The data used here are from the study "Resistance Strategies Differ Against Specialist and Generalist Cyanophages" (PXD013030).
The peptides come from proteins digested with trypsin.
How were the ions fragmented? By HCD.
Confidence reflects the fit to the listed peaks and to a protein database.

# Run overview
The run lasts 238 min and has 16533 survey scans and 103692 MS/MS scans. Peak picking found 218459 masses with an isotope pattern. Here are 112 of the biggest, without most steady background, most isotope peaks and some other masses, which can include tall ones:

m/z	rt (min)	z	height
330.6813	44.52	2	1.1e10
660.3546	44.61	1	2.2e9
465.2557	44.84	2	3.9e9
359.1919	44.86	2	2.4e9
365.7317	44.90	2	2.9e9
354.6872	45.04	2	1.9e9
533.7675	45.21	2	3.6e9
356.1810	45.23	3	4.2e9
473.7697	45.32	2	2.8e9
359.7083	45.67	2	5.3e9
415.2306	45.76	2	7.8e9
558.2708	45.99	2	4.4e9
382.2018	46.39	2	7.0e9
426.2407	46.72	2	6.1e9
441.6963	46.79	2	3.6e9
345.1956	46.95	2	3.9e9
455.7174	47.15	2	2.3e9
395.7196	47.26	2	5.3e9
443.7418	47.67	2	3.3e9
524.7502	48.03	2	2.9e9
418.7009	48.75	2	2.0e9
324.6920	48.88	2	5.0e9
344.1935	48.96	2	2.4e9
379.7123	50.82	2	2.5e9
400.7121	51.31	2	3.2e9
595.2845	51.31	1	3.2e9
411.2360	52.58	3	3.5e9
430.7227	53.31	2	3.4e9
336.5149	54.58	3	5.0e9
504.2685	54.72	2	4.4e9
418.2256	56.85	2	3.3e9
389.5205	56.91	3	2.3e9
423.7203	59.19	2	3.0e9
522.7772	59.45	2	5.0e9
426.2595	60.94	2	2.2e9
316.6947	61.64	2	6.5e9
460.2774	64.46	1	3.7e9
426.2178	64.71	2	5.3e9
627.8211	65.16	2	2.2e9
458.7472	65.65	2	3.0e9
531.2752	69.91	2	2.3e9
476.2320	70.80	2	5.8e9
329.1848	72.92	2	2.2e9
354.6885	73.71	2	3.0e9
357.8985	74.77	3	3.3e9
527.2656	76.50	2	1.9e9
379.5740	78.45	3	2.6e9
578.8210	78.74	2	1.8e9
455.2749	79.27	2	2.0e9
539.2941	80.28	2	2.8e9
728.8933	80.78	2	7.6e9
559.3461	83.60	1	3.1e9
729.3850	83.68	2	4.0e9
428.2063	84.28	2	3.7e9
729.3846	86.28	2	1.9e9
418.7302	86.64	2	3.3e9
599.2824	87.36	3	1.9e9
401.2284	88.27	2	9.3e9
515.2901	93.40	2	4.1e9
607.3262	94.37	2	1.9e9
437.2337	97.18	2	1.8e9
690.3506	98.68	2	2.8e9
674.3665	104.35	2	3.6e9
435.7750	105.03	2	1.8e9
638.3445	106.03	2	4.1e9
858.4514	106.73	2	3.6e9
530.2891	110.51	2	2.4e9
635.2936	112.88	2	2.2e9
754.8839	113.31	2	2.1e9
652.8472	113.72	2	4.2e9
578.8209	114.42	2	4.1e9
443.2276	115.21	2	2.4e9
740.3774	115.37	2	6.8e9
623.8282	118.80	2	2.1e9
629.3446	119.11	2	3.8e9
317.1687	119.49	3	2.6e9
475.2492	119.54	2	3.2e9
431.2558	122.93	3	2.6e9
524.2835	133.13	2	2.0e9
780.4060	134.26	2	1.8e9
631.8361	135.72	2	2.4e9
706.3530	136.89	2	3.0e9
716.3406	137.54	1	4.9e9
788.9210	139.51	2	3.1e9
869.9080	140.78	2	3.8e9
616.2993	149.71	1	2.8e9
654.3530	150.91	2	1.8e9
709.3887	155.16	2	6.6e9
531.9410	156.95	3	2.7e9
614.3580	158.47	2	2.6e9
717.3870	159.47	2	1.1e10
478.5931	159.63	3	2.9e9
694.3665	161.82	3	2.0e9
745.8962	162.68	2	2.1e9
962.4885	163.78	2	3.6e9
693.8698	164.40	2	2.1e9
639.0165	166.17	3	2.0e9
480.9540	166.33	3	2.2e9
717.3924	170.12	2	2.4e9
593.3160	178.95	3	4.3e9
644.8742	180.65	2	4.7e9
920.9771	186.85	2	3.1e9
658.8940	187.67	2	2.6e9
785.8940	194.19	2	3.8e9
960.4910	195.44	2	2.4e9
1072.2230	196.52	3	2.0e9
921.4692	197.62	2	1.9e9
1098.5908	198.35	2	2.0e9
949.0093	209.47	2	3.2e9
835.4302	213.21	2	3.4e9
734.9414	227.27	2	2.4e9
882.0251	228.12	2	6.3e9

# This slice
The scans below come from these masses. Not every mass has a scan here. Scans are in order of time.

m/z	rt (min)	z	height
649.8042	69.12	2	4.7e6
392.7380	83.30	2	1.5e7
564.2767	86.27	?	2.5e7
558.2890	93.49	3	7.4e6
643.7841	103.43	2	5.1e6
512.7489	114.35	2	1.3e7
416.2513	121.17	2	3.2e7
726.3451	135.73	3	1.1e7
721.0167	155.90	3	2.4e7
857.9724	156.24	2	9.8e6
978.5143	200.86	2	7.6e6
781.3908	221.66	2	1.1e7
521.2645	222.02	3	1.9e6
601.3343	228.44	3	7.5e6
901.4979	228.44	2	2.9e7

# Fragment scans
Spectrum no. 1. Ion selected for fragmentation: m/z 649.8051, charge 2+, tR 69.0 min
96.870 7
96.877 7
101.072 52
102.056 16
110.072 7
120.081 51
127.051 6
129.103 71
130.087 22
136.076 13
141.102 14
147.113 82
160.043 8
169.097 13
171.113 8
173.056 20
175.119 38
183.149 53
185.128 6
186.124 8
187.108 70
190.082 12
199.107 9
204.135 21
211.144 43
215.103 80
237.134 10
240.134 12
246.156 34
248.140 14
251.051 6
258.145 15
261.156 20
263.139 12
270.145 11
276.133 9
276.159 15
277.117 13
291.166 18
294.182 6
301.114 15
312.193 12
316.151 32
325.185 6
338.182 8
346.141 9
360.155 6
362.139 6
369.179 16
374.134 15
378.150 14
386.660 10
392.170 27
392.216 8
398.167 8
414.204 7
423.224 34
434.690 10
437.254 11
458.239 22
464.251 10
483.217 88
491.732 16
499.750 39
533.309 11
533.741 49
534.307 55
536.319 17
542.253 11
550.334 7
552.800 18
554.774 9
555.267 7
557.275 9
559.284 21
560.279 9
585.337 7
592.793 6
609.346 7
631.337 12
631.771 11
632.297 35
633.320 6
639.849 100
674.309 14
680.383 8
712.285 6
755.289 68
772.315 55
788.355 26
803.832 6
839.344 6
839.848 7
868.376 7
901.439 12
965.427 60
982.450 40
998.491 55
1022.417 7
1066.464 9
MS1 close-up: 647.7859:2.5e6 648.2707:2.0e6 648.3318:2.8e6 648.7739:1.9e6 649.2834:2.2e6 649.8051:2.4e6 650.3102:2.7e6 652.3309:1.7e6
Assigned peaks: 175.119 is y1 +R, 246.156 is y2 +A, 458.239 is y4 +PD, 559.284 is y5 +T, 674.309 is y6 +D, 788.355 is y7 +N, 901.439 is y8 +L, 998.491 is y9 +P, 499.750 is y9++, 173.056 is b2 +GD, 301.114 is b3 +Q, 398.167 is b4 +P, 542.253 is y5-NH3, 554.774 is y10-H2O++, 555.267 is y10-NH3++, 101.072 is Imm-Q
Peptide: GDQPLNDTPDAR
How sure: 0.99
Close rivals: -

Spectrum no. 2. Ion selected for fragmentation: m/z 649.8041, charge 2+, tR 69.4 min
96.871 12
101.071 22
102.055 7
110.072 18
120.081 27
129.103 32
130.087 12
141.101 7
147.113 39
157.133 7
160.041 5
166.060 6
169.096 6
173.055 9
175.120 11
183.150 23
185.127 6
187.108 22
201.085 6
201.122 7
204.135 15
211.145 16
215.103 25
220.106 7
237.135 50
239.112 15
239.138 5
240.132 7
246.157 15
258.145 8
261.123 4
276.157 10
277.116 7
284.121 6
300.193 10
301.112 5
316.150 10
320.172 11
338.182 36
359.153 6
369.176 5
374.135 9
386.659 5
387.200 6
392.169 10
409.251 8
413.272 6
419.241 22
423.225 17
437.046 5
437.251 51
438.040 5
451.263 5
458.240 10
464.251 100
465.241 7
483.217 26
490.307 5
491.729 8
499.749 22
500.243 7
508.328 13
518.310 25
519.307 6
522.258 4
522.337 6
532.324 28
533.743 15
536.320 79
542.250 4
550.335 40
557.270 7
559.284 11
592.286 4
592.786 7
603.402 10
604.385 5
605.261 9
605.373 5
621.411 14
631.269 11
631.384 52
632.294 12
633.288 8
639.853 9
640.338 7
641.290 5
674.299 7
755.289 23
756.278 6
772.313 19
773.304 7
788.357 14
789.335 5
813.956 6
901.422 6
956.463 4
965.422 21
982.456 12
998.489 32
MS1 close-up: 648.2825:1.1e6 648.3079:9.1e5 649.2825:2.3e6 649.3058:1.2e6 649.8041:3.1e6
Same precursor as scan 1 and at about the same time. Shared peaks include that scan's y2, y4, y5, y6, y7, y8, y9 and y9++.
Assigned peaks: 175.120 is y1 +R, 246.157 is y2 +A, 458.240 is y4 +PD, 559.284 is y5 +T, 674.299 is y6 +D, 788.357 is y7 +N, 901.422 is y8 +L, 998.489 is y9 +P, 499.749 is y9++, 173.055 is b2 +GD, 301.112 is b3 +Q, 542.250 is y5-NH3, 641.290 is parent-NH3++, 101.071 is Imm-Q
Peptide: GDQPLNDTPDAR
How sure: 0.90
Close rivals: -

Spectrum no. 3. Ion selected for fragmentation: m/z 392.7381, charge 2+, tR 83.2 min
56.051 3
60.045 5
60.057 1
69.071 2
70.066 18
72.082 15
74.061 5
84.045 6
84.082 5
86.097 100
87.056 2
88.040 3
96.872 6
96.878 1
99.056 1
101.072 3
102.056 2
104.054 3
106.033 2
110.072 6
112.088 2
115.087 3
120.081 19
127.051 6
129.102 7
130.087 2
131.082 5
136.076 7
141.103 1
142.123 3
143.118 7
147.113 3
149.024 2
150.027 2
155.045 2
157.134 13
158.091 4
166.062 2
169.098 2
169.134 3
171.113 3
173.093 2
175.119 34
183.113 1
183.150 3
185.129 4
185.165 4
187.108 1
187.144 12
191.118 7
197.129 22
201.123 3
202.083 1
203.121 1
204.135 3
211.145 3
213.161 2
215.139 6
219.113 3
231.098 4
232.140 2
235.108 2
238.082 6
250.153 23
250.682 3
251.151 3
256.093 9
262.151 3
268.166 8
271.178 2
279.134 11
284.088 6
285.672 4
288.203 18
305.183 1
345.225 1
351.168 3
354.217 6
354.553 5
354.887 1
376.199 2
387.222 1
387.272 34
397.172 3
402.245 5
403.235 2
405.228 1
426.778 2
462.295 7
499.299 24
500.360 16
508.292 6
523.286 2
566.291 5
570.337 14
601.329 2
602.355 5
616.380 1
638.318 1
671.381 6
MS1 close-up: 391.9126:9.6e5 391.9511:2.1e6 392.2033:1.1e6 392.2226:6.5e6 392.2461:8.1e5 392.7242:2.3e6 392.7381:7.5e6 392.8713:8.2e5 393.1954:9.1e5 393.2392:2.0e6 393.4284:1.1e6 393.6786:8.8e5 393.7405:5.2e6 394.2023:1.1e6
Assigned peaks: 175.119 is y1 +R, 232.140 is y2 +G, 345.225 is y3 +I, 402.245 is y4 +G, 499.299 is y5 +P, 250.153 is y5++, 570.337 is y6 +A, 285.672 is y6++, 671.381 is y7 +T, 215.139 is b2 +LT, 158.091 is y1-NH3, 197.129 is b2-H2O, 268.166 is b3-H2O, 187.144 is a2, 141.103 is internal-AP-CO, 143.118 is internal-GI-CO, 169.098 is internal-AP, 171.113 is internal-GI, 173.093 is internal-TA, 70.066 is Imm-P, 74.061 is Imm-T, 86.097 is Imm-L/I, 112.088 is Imm-R-NH3
Peptide: LTAPGIGR
How sure: 0.99
Close rivals: -

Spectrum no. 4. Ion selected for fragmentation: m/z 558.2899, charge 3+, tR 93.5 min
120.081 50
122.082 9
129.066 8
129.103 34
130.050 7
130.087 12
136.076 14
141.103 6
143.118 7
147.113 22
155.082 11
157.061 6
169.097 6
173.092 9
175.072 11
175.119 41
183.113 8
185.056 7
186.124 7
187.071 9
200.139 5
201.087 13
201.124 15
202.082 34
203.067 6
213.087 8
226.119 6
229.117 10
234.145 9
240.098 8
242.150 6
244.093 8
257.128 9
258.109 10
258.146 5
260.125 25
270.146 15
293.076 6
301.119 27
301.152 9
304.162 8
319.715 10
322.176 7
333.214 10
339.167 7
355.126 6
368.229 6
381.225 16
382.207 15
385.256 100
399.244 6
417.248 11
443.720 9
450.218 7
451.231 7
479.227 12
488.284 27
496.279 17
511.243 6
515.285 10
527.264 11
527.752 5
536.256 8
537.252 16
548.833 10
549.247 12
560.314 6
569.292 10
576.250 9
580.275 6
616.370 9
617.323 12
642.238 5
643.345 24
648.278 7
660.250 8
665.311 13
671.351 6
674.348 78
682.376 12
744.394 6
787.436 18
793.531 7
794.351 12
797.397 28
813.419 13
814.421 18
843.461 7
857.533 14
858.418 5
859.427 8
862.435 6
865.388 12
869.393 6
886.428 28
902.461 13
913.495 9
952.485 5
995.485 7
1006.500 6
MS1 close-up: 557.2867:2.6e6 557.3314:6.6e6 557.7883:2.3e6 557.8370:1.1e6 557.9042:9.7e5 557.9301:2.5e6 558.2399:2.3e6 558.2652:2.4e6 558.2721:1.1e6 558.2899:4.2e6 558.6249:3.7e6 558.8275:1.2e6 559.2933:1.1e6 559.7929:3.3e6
Assigned peaks: 175.119 is y1 +R, 304.162 is y2 +E, 417.248 is y3 +I, 488.284 is y4 +A, 617.323 is y5 +E, 674.348 is y6 +G, 787.436 is y7 +L, 902.461 is y8 +D, 515.285 is b4, 258.146 is b4++, 643.345 is b5 +Q, 322.176 is b5++, 886.428 is b7 +QD, 443.720 is b7++, 270.146 is b2-NH3, 368.229 is b3-H2O, 240.098 is internal-GEA-H2O, 258.109 is internal-GEA
Peptide: [Carbamidomethyl]-TKVEQQDLGEAIER
How sure: 0.40
Close rivals: TK[Carbamidomethyl]VEQQDLGEAIER 0.30; none of these 0.30
Too few site-determining ions to place the modification firmly.

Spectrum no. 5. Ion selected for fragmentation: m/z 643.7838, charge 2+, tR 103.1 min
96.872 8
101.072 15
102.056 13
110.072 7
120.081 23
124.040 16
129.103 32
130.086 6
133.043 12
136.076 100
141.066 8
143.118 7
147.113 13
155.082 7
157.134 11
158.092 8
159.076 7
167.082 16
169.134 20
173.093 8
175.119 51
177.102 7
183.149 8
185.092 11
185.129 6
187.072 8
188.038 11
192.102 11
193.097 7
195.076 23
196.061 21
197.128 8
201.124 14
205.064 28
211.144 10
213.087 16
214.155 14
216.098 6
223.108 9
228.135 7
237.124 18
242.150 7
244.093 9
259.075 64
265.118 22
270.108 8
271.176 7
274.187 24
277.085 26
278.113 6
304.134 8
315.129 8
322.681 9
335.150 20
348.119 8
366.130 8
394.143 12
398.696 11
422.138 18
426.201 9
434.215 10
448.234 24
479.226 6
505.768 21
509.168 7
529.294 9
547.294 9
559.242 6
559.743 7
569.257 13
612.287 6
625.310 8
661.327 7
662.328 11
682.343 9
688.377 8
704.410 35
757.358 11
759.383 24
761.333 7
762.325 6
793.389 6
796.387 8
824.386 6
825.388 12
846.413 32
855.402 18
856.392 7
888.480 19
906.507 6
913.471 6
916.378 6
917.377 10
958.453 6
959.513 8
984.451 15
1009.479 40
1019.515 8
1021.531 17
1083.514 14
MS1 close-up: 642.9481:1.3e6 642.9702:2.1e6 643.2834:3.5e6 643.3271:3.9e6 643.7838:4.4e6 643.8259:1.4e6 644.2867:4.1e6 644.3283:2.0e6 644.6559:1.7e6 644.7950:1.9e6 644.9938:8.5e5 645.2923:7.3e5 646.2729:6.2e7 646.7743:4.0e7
Assigned peaks: 175.119 is y1 +R, 335.150 is y2 +C[Carbamidomethyl], 448.234 is y3 +L, 322.681 is y5++ +PV, 759.383 is y6 +D, 846.413 is y7 +S, 1009.479 is y8 +Y, 277.085 is b2 +EM[Oxidation], 158.092 is y1-NH3, 529.294 is y4-H2O, 213.087 is b2-CH4SO, 259.075 is b2-H2O, 422.138 is b3-H2O, 509.168 is b4-H2O, 102.056 is a1, 348.119 is internal-YSD-H2O, 366.130 is internal-YSD, 133.043 is Imm-C(cam), 136.076 is Imm-Y
Peptide: EM[Oxidation]YSDPVLC[Carbamidomethyl]R as its M+1 isotope
How sure: 0.99
Close rivals: -

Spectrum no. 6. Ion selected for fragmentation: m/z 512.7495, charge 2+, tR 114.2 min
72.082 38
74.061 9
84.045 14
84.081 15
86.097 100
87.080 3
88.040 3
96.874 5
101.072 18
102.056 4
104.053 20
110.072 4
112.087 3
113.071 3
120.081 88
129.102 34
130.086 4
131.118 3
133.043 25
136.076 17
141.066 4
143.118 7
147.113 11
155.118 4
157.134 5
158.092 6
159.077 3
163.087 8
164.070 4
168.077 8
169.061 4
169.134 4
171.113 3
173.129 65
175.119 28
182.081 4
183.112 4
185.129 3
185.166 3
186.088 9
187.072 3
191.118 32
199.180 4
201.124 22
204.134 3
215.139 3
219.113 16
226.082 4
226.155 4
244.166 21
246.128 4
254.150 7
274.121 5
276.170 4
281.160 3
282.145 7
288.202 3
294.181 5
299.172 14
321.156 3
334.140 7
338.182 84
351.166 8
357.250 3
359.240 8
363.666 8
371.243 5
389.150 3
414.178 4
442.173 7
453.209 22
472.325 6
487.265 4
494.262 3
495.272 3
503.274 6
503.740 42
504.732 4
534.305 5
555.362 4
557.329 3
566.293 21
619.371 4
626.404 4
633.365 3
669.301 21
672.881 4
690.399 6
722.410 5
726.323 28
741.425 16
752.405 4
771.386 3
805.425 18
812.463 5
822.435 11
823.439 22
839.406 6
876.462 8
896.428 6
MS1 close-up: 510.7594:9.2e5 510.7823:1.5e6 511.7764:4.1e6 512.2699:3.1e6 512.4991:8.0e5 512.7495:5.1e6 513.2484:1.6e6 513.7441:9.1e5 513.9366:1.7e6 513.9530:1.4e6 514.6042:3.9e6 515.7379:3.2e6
Assigned peaks: 175.119 is y1 +R, 338.182 is y2 +Y, 453.209 is y3 +D, 566.293 is y4 +L, 726.323 is y5 +C[Carbamidomethyl], 363.666 is y5++, 839.406 is y6 +L, 896.428 is y7 +G, 186.088 is b2 +QG, 299.172 is b3 +L, 321.156 is y2-NH3, 168.077 is b2-H2O, 169.061 is b2-NH3, 281.160 is b3-H2O, 282.145 is b3-NH3, 442.173 is b4-NH3, 669.301 is b6-H2O, 101.072 is a1, 158.092 is a2, 503.740 is parent-H2O++, 389.150 is internal-C[Carbamidomethyl]LD, 84.045 is Imm-Q-NH3, 86.097 is Imm-L/I, 88.040 is Imm-D, 112.087 is Imm-R-NH3, 133.043 is Imm-C(cam), 136.076 is Imm-Y
Peptide: QGLC[Carbamidomethyl]LDYR
How sure: 0.99
Close rivals: -

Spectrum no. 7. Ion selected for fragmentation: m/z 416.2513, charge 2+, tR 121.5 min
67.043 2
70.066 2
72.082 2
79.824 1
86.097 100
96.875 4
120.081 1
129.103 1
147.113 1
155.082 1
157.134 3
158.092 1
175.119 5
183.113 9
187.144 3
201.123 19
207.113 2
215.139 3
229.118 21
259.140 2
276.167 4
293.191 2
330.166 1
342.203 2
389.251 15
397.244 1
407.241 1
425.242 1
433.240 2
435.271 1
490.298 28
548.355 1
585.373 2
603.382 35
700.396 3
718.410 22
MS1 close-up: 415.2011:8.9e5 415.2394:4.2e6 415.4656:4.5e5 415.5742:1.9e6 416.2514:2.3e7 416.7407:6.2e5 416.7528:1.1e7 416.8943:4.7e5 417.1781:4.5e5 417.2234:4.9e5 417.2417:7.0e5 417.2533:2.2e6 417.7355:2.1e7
Assigned peaks: -
Peptide: unassigned

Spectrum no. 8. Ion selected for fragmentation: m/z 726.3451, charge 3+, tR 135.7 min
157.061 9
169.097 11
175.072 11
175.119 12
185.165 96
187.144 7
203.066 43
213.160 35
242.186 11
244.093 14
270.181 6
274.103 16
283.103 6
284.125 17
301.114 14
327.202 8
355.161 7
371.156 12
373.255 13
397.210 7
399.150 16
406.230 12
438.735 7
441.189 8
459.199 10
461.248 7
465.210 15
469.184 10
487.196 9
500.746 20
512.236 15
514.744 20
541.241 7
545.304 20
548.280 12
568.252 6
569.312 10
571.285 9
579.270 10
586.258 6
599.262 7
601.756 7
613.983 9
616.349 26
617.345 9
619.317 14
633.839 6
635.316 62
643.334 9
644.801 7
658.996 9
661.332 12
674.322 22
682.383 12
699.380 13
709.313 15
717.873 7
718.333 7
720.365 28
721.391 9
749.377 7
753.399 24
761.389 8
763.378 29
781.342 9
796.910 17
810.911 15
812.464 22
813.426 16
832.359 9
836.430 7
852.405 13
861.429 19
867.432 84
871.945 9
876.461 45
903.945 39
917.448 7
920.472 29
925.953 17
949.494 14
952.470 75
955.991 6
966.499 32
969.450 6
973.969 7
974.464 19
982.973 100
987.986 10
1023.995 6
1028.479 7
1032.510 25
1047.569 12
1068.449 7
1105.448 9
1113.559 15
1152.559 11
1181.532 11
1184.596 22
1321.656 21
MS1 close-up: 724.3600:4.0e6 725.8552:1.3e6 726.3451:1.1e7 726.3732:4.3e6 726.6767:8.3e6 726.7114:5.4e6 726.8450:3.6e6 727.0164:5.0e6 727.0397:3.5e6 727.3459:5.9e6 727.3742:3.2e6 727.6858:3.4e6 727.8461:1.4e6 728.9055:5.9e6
Assigned peaks: 175.119 is y1 +R, 373.255 is y3 +VV, 545.304 is y5 +GD, 763.378 is y7 +M[Oxidation]A, 876.461 is y8 +L, 438.735 is y8++, 753.399 is y13++, 810.911 is y14++ +D, 903.945 is y16++ +AD, 952.470 is y17++ +P, 635.316 is y17+++, 987.986 is y18++ +A, 658.996 is y18+++, 203.066 is b2 +SD, 274.103 is b3 +A, 371.156 is b4 +P, 1105.448 is b10, 601.756 is b11++ +P, 699.380 is y7-CH4SO, 812.464 is y8-CH4SO, 871.945 is y16-CH4SO++, 920.472 is y17-CH4SO++, 955.991 is y18-CH4SO++, 175.072 is a2, 244.093 is internal-AGD, 284.125 is internal-DAP, 355.161 is internal-DAPA, 399.150 is internal-PADD
Peptide: SDAPADDYRNPVLM[Oxidation]AGDVVR
How sure: 0.90
Close rivals: -
Likely also present: IVNEEASLHASNVMLYSTAK (3+, m/z 726.37): 213.160 is b2, 327.202 is b3, 406.230 is y4, 1113.559 is y10, 1184.596 is y11, 1321.656 is y12

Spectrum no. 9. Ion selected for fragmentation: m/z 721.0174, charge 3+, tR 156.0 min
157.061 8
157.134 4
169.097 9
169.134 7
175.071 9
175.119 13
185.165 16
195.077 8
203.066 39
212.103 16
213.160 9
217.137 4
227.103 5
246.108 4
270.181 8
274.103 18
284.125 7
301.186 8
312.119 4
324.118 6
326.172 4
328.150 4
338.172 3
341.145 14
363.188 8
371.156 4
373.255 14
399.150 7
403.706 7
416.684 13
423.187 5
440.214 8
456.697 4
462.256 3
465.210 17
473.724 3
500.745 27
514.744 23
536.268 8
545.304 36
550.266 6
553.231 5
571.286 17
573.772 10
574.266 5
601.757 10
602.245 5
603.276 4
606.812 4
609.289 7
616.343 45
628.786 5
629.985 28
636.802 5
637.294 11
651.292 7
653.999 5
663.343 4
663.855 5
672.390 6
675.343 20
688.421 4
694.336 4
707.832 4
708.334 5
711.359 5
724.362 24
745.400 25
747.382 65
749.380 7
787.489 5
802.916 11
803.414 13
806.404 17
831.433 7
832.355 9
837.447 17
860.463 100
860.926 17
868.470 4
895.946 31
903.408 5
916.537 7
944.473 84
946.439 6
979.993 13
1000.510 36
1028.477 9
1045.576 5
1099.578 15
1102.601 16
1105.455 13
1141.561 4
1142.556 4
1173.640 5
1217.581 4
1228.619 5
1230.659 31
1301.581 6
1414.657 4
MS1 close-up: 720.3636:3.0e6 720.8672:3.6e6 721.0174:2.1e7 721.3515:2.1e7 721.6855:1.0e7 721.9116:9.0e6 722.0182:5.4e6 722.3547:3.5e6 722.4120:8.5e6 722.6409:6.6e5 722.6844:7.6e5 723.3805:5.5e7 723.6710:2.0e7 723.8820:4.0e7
Compared with scan 8, this peptide measures about 15.98 Da lighter. Recurring here: that scan's b2, b3, b4, b10, b11++, y1, y3 and y5. Shifted by that mass, divided by the ion's charge: scan 8's y7 to 747.382, y8 to 860.463, y13++ to 745.400, y14++ to 802.916, y16++ to 895.946.
Assigned peaks: 175.119 is y1 +R, 373.255 is y3 +VV, 545.304 is y5 +GD, 616.343 is y6 +A, 747.382 is y7 +M, 860.463 is y8 +L, 745.400 is y13++, 802.916 is y14++ +D, 895.946 is y16++ +AD, 944.473 is y17++ +P, 629.985 is y17+++, 979.993 is y18++ +A, 203.066 is b2 +SD, 274.103 is b3 +A, 371.156 is b4 +P, 1105.455 is b10, 553.231 is b10++, 601.757 is b11++ +P, 1301.581 is b12 +V, 651.292 is b12++, 1414.657 is b13 +L, 707.832 is b13++, 175.071 is a2, 246.108 is a3, 169.097 is internal-AP, 185.165 is internal-VL-CO, 212.103 is internal-NP, 213.160 is internal-VL, 284.125 is internal-DAP, 399.150 is internal-PADD, 708.334 is b13++ M+1, 803.414 is y14++ M+1
Peptide: SDAPADDYRNPVLMAGDVVR
How sure: 0.99
Close rivals: -

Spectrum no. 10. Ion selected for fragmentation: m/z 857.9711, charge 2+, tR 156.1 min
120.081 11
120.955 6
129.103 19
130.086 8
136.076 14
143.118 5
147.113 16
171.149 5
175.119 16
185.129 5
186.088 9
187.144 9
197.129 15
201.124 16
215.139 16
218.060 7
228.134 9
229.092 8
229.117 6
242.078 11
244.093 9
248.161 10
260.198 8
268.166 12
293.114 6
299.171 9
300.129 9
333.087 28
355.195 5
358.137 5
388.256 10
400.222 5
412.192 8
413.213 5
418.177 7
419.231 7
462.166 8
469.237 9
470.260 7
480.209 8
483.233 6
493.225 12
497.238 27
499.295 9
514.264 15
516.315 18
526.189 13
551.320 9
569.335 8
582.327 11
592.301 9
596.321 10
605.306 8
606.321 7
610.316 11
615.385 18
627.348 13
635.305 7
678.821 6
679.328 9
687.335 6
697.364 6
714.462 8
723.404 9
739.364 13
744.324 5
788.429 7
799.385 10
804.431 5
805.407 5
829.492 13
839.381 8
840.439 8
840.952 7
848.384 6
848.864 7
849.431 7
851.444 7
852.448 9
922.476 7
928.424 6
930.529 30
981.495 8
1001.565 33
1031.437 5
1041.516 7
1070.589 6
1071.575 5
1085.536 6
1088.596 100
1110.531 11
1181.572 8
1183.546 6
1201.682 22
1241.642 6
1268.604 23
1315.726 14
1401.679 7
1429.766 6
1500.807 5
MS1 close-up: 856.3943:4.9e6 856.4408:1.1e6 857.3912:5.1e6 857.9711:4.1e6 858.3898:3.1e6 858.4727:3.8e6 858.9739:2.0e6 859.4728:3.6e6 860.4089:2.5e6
Assigned peaks: 147.113 is y1 +K, 260.198 is y2 +L, 388.256 is y3 +Q, 516.315 is y4 +Q, 615.385 is y5 +V, 930.529 is y8 +TDV, 1001.565 is y9 +A, 1088.596 is y10 +S, 1201.682 is y11 +L, 1315.726 is y12 +N, 1429.766 is y13 +N, 1500.807 is y14 +A, 215.139 is b2 +LT, 400.222 is b4 +AN, 514.264 is b5 +N, 627.348 is b6 +L, 129.103 is y1-H2O, 130.086 is y1-NH3, 1070.589 is y10-H2O, 1071.575 is y10-NH3, 197.129 is b2-H2O, 268.166 is b3-H2O, 497.238 is b5-NH3, 610.316 is b6-NH3, 187.144 is a2, 186.088 is internal-AN, 201.124 is internal-LS, 228.134 is internal-NL, 229.092 is internal-NN, 300.129 is internal-ANN, 413.213 is internal-ANNL
Peptide: LTANNLSATDVVQQLK
How sure: 0.99
Close rivals: -

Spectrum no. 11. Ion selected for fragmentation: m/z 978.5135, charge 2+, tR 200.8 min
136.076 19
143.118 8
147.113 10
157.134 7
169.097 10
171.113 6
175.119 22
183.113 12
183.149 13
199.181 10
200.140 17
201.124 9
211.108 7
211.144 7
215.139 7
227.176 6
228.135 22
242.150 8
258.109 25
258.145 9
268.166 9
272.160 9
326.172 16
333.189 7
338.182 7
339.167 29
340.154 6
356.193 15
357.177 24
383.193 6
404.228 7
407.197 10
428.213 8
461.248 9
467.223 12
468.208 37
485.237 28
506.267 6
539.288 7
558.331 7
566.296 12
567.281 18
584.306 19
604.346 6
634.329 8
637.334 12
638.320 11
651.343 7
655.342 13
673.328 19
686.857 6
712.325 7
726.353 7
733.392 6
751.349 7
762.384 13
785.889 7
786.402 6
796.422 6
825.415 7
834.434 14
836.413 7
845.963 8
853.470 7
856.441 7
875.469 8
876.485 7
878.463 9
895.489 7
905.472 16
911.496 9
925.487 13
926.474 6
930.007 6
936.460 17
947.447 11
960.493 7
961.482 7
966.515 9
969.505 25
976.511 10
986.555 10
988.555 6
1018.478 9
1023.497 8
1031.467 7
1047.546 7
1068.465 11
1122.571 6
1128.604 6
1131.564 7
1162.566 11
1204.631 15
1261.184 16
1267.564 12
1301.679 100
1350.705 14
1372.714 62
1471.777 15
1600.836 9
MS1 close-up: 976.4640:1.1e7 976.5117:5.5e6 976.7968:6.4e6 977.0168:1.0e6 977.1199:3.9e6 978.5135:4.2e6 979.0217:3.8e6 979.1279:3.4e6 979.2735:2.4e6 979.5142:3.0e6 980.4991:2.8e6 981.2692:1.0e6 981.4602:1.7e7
Assigned peaks: 147.113 is y1 +K, 407.197 is y3 +ME, 506.267 is y4 +V, 634.329 is y5 +Q, 762.384 is y6 +Q, 875.469 is y7 +I, 988.555 is y8 +L, 1204.631 is y10 +SE, 1301.679 is y11 +P, 651.343 is y11++, 1372.714 is y12 +A, 686.857 is y12++, 1471.777 is y13 +V, 1600.836 is y14 +E, 228.135 is b2 +QV, 356.193 is b3 +Q, 485.237 is b4 +E, 584.306 is b5 +V, 655.342 is b6 +A, 258.145 is y2-H2O, 856.441 is y15-NH3++, 905.472 is y16-H2O++, 211.108 is b2-NH3, 338.182 is b3-H2O, 339.167 is b3-NH3, 467.223 is b4-H2O, 468.208 is b4-NH3, 566.296 is b5-H2O, 567.281 is b5-NH3, 637.334 is b6-H2O, 638.320 is b6-NH3, 200.140 is a2, 969.505 is parent-H2O++, 143.118 is internal-VA-CO, 169.097 is internal-AP, 171.113 is internal-VA, 199.181 is internal-LI-CO, 227.176 is internal-LI, 242.150 is internal-IQ, 258.109 is internal-QE, 268.166 is internal-VAP, 357.177 is internal-VQE, 428.213 is internal-QEVA
Peptide: QVQEVAPSELIQQVMEK
How sure: 0.99
Close rivals: -

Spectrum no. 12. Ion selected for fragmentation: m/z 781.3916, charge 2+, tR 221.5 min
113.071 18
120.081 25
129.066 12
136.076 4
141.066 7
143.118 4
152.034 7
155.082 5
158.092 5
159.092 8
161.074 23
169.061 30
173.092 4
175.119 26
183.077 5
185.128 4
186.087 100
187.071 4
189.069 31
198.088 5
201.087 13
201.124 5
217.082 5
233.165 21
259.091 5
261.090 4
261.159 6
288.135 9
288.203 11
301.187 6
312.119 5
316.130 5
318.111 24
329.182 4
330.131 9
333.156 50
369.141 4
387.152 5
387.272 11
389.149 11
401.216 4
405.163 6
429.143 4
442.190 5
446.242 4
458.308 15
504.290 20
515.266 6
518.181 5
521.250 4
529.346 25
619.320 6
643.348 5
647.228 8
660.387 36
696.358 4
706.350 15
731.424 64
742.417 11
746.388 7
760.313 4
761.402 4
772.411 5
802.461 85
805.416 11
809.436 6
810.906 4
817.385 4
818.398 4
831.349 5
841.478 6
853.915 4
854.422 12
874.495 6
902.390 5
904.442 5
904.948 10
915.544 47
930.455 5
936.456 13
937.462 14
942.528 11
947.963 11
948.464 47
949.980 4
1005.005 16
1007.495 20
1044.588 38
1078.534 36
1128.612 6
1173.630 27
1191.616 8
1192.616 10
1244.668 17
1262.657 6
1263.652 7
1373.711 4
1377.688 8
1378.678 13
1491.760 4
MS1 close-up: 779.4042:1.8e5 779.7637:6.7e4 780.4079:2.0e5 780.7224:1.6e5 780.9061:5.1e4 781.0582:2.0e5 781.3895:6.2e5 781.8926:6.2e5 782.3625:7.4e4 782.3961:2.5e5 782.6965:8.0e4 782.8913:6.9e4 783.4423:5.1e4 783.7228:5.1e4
Assigned peaks: 175.119 is y1 +R, 288.203 is y2 +L, 387.272 is y3 +V, 458.308 is y4 +A, 529.346 is y5 +A, 660.387 is y6 +M, 731.424 is y7 +A, 802.461 is y8 +A, 915.544 is y9 +L, 1044.588 is y10 +E, 1173.630 is y11 +E, 1244.668 is y12 +A, 1373.711 is y13 +E, 189.069 is b2 +GM, 318.111 is b3 +E, 389.149 is b4 +A, 647.228 is b6 +EE, 760.313 is b7 +L, 831.349 is b8 +A, 902.390 is b9 +A, 158.092 is y1-NH3, 161.074 is a2, 312.119 is internal-EAE-H2O, 330.131 is internal-EAE
Peptide: GMEAEELAAMAAVLR
How sure: 0.99
Close rivals: -

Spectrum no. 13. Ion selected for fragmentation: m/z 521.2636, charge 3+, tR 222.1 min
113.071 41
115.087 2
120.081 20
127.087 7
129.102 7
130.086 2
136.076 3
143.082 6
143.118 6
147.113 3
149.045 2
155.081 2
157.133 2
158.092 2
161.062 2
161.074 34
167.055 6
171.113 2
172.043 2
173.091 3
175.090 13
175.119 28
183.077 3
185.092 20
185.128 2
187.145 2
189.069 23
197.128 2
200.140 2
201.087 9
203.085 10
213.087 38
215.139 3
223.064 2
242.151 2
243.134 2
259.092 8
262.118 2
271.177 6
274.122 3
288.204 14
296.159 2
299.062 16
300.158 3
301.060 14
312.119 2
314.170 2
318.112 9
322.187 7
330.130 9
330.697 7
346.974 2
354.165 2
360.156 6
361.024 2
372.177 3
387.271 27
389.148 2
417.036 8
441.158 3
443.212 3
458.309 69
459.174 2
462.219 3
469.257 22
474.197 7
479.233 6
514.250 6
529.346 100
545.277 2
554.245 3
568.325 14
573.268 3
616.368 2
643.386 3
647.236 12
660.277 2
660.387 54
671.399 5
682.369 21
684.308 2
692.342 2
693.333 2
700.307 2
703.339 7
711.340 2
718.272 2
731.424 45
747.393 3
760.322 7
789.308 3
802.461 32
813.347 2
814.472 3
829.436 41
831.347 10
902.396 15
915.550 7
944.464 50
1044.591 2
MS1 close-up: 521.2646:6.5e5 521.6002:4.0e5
Same neutral mass as scan 12, in a different charge state. Shared peaks include scan 12's y3, y4, y5, y6, y7, y8, y9 and y10.
Assigned peaks: 175.119 is y1 +R, 288.204 is y2 +L, 387.271 is y3 +V, 458.309 is y4 +A, 529.346 is y5 +A, 660.387 is y6 +M, 330.697 is y6++, 731.424 is y7 +A, 802.461 is y8 +A, 915.550 is y9 +L, 1044.591 is y10 +E, 189.069 is b2 +GM, 318.112 is b3 +E, 389.148 is b4 +A, 647.236 is b6 +EE, 760.322 is b7 +L, 902.396 is b9 +AA, 158.092 is y1-NH3, 271.177 is y2-NH3, 322.187 is y6-NH3++, 813.347 is b8-H2O, 161.074 is a2, 115.087 is internal-AA-CO, 143.082 is internal-AA, 143.118 is internal-AV-CO, 157.133 is internal-LA-CO, 171.113 is internal-AV, 173.091 is internal-EA-CO, 175.090 is internal-AM-CO, 183.077 is internal-EA-H2O, 185.128 is internal-LA, 201.087 is internal-EA, 203.085 is internal-AM, 215.139 is internal-EL-CO, 242.151 is internal-AAV, 243.134 is internal-EL, 259.092 is internal-EE, 274.122 is internal-AAM, 296.159 is internal-ELA-H2O, 312.119 is internal-EAE-H2O, 314.170 is internal-ELA, 330.130 is internal-EAE, 354.165 is internal-EEL-H2O, 372.177 is internal-EEL, 443.212 is internal-AEEL, 459.174 is internal-EAEE
Peptide: GMEAEELAAMAAVLR
How sure: 0.99
Close rivals: -

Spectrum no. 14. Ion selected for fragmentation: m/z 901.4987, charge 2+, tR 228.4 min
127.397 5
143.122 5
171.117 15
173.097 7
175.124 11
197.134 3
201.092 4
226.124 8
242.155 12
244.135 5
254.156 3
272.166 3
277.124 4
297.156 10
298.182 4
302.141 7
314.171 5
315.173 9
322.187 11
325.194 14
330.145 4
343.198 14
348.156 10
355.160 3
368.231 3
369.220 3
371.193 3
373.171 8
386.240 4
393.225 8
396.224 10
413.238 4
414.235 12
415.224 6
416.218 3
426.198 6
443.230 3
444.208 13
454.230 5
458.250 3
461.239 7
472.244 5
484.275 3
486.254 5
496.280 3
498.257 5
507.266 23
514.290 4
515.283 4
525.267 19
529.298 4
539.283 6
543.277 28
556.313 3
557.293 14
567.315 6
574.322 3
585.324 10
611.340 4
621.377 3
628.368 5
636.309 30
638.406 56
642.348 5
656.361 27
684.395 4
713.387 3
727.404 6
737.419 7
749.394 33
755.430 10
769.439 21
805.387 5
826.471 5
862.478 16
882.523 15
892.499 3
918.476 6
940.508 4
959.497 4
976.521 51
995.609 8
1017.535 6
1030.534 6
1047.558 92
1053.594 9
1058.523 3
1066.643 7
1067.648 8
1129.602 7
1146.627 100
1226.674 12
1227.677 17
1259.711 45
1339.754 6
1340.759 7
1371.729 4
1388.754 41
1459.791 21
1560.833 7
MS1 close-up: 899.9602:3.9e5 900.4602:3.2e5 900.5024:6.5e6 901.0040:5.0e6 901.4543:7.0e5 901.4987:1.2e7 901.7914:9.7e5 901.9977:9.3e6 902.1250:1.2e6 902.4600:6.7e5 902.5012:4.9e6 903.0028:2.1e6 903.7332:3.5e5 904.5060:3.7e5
Assigned peaks: 322.187 is y2 +FR, 393.225 is y3 +A, 507.266 is y4 +N, 636.309 is y5 +E, 749.394 is y6 +L, 862.478 is y7 +L, 976.521 is y8 +N, 1047.558 is y9 +A, 1146.627 is y10 +V, 1259.711 is y11 +I, 1388.754 is y12 +E, 1459.791 is y13 +A, 1560.833 is y14 +T, 343.198 is b4, 414.235 is b5 +A, 543.277 is b6 +E, 656.361 is b7 +I, 755.430 is b8 +V, 826.471 is b9 +A, 940.508 is b10 +N, 1053.594 is b11 +L, 959.497 is y8-NH3, 1030.534 is y9-NH3, 515.283 is y9-H2O++, 1129.602 is y10-NH3, 1371.729 is y12-NH3, 396.224 is b5-H2O, 525.267 is b6-H2O, 737.419 is b8-H2O, 386.240 is a5, 628.368 is a7, 314.171 is internal-AEI, 373.171 is internal-ATAE, 413.238 is internal-AEIV
Peptide: VAATAEIVANLLENAFR
How sure: 0.99
Close rivals: -

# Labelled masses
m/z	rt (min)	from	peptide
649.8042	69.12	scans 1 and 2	GDQPLNDTPDAR
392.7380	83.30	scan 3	LTAPGIGR
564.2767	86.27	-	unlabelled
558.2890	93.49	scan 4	[Carbamidomethyl]-TKVEQQDLGEAIER (only a guess)
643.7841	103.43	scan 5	EM[Oxidation]YSDPVLC[Carbamidomethyl]R as its M+1 isotope
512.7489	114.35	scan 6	QGLC[Carbamidomethyl]LDYR
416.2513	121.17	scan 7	unlabelled
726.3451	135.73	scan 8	SDAPADDYRNPVLM[Oxidation]AGDVVR
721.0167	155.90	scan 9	SDAPADDYRNPVLMAGDVVR
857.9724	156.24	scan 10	LTANNLSATDVVQQLK
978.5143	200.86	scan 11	QVQEVAPSELIQQVMEK
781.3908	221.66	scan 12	GMEAEELAAMAAVLR
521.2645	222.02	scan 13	GMEAEELAAMAAVLR
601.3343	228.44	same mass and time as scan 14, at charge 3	VAATAEIVANLLENAFR
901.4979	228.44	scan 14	VAATAEIVANLLENAFR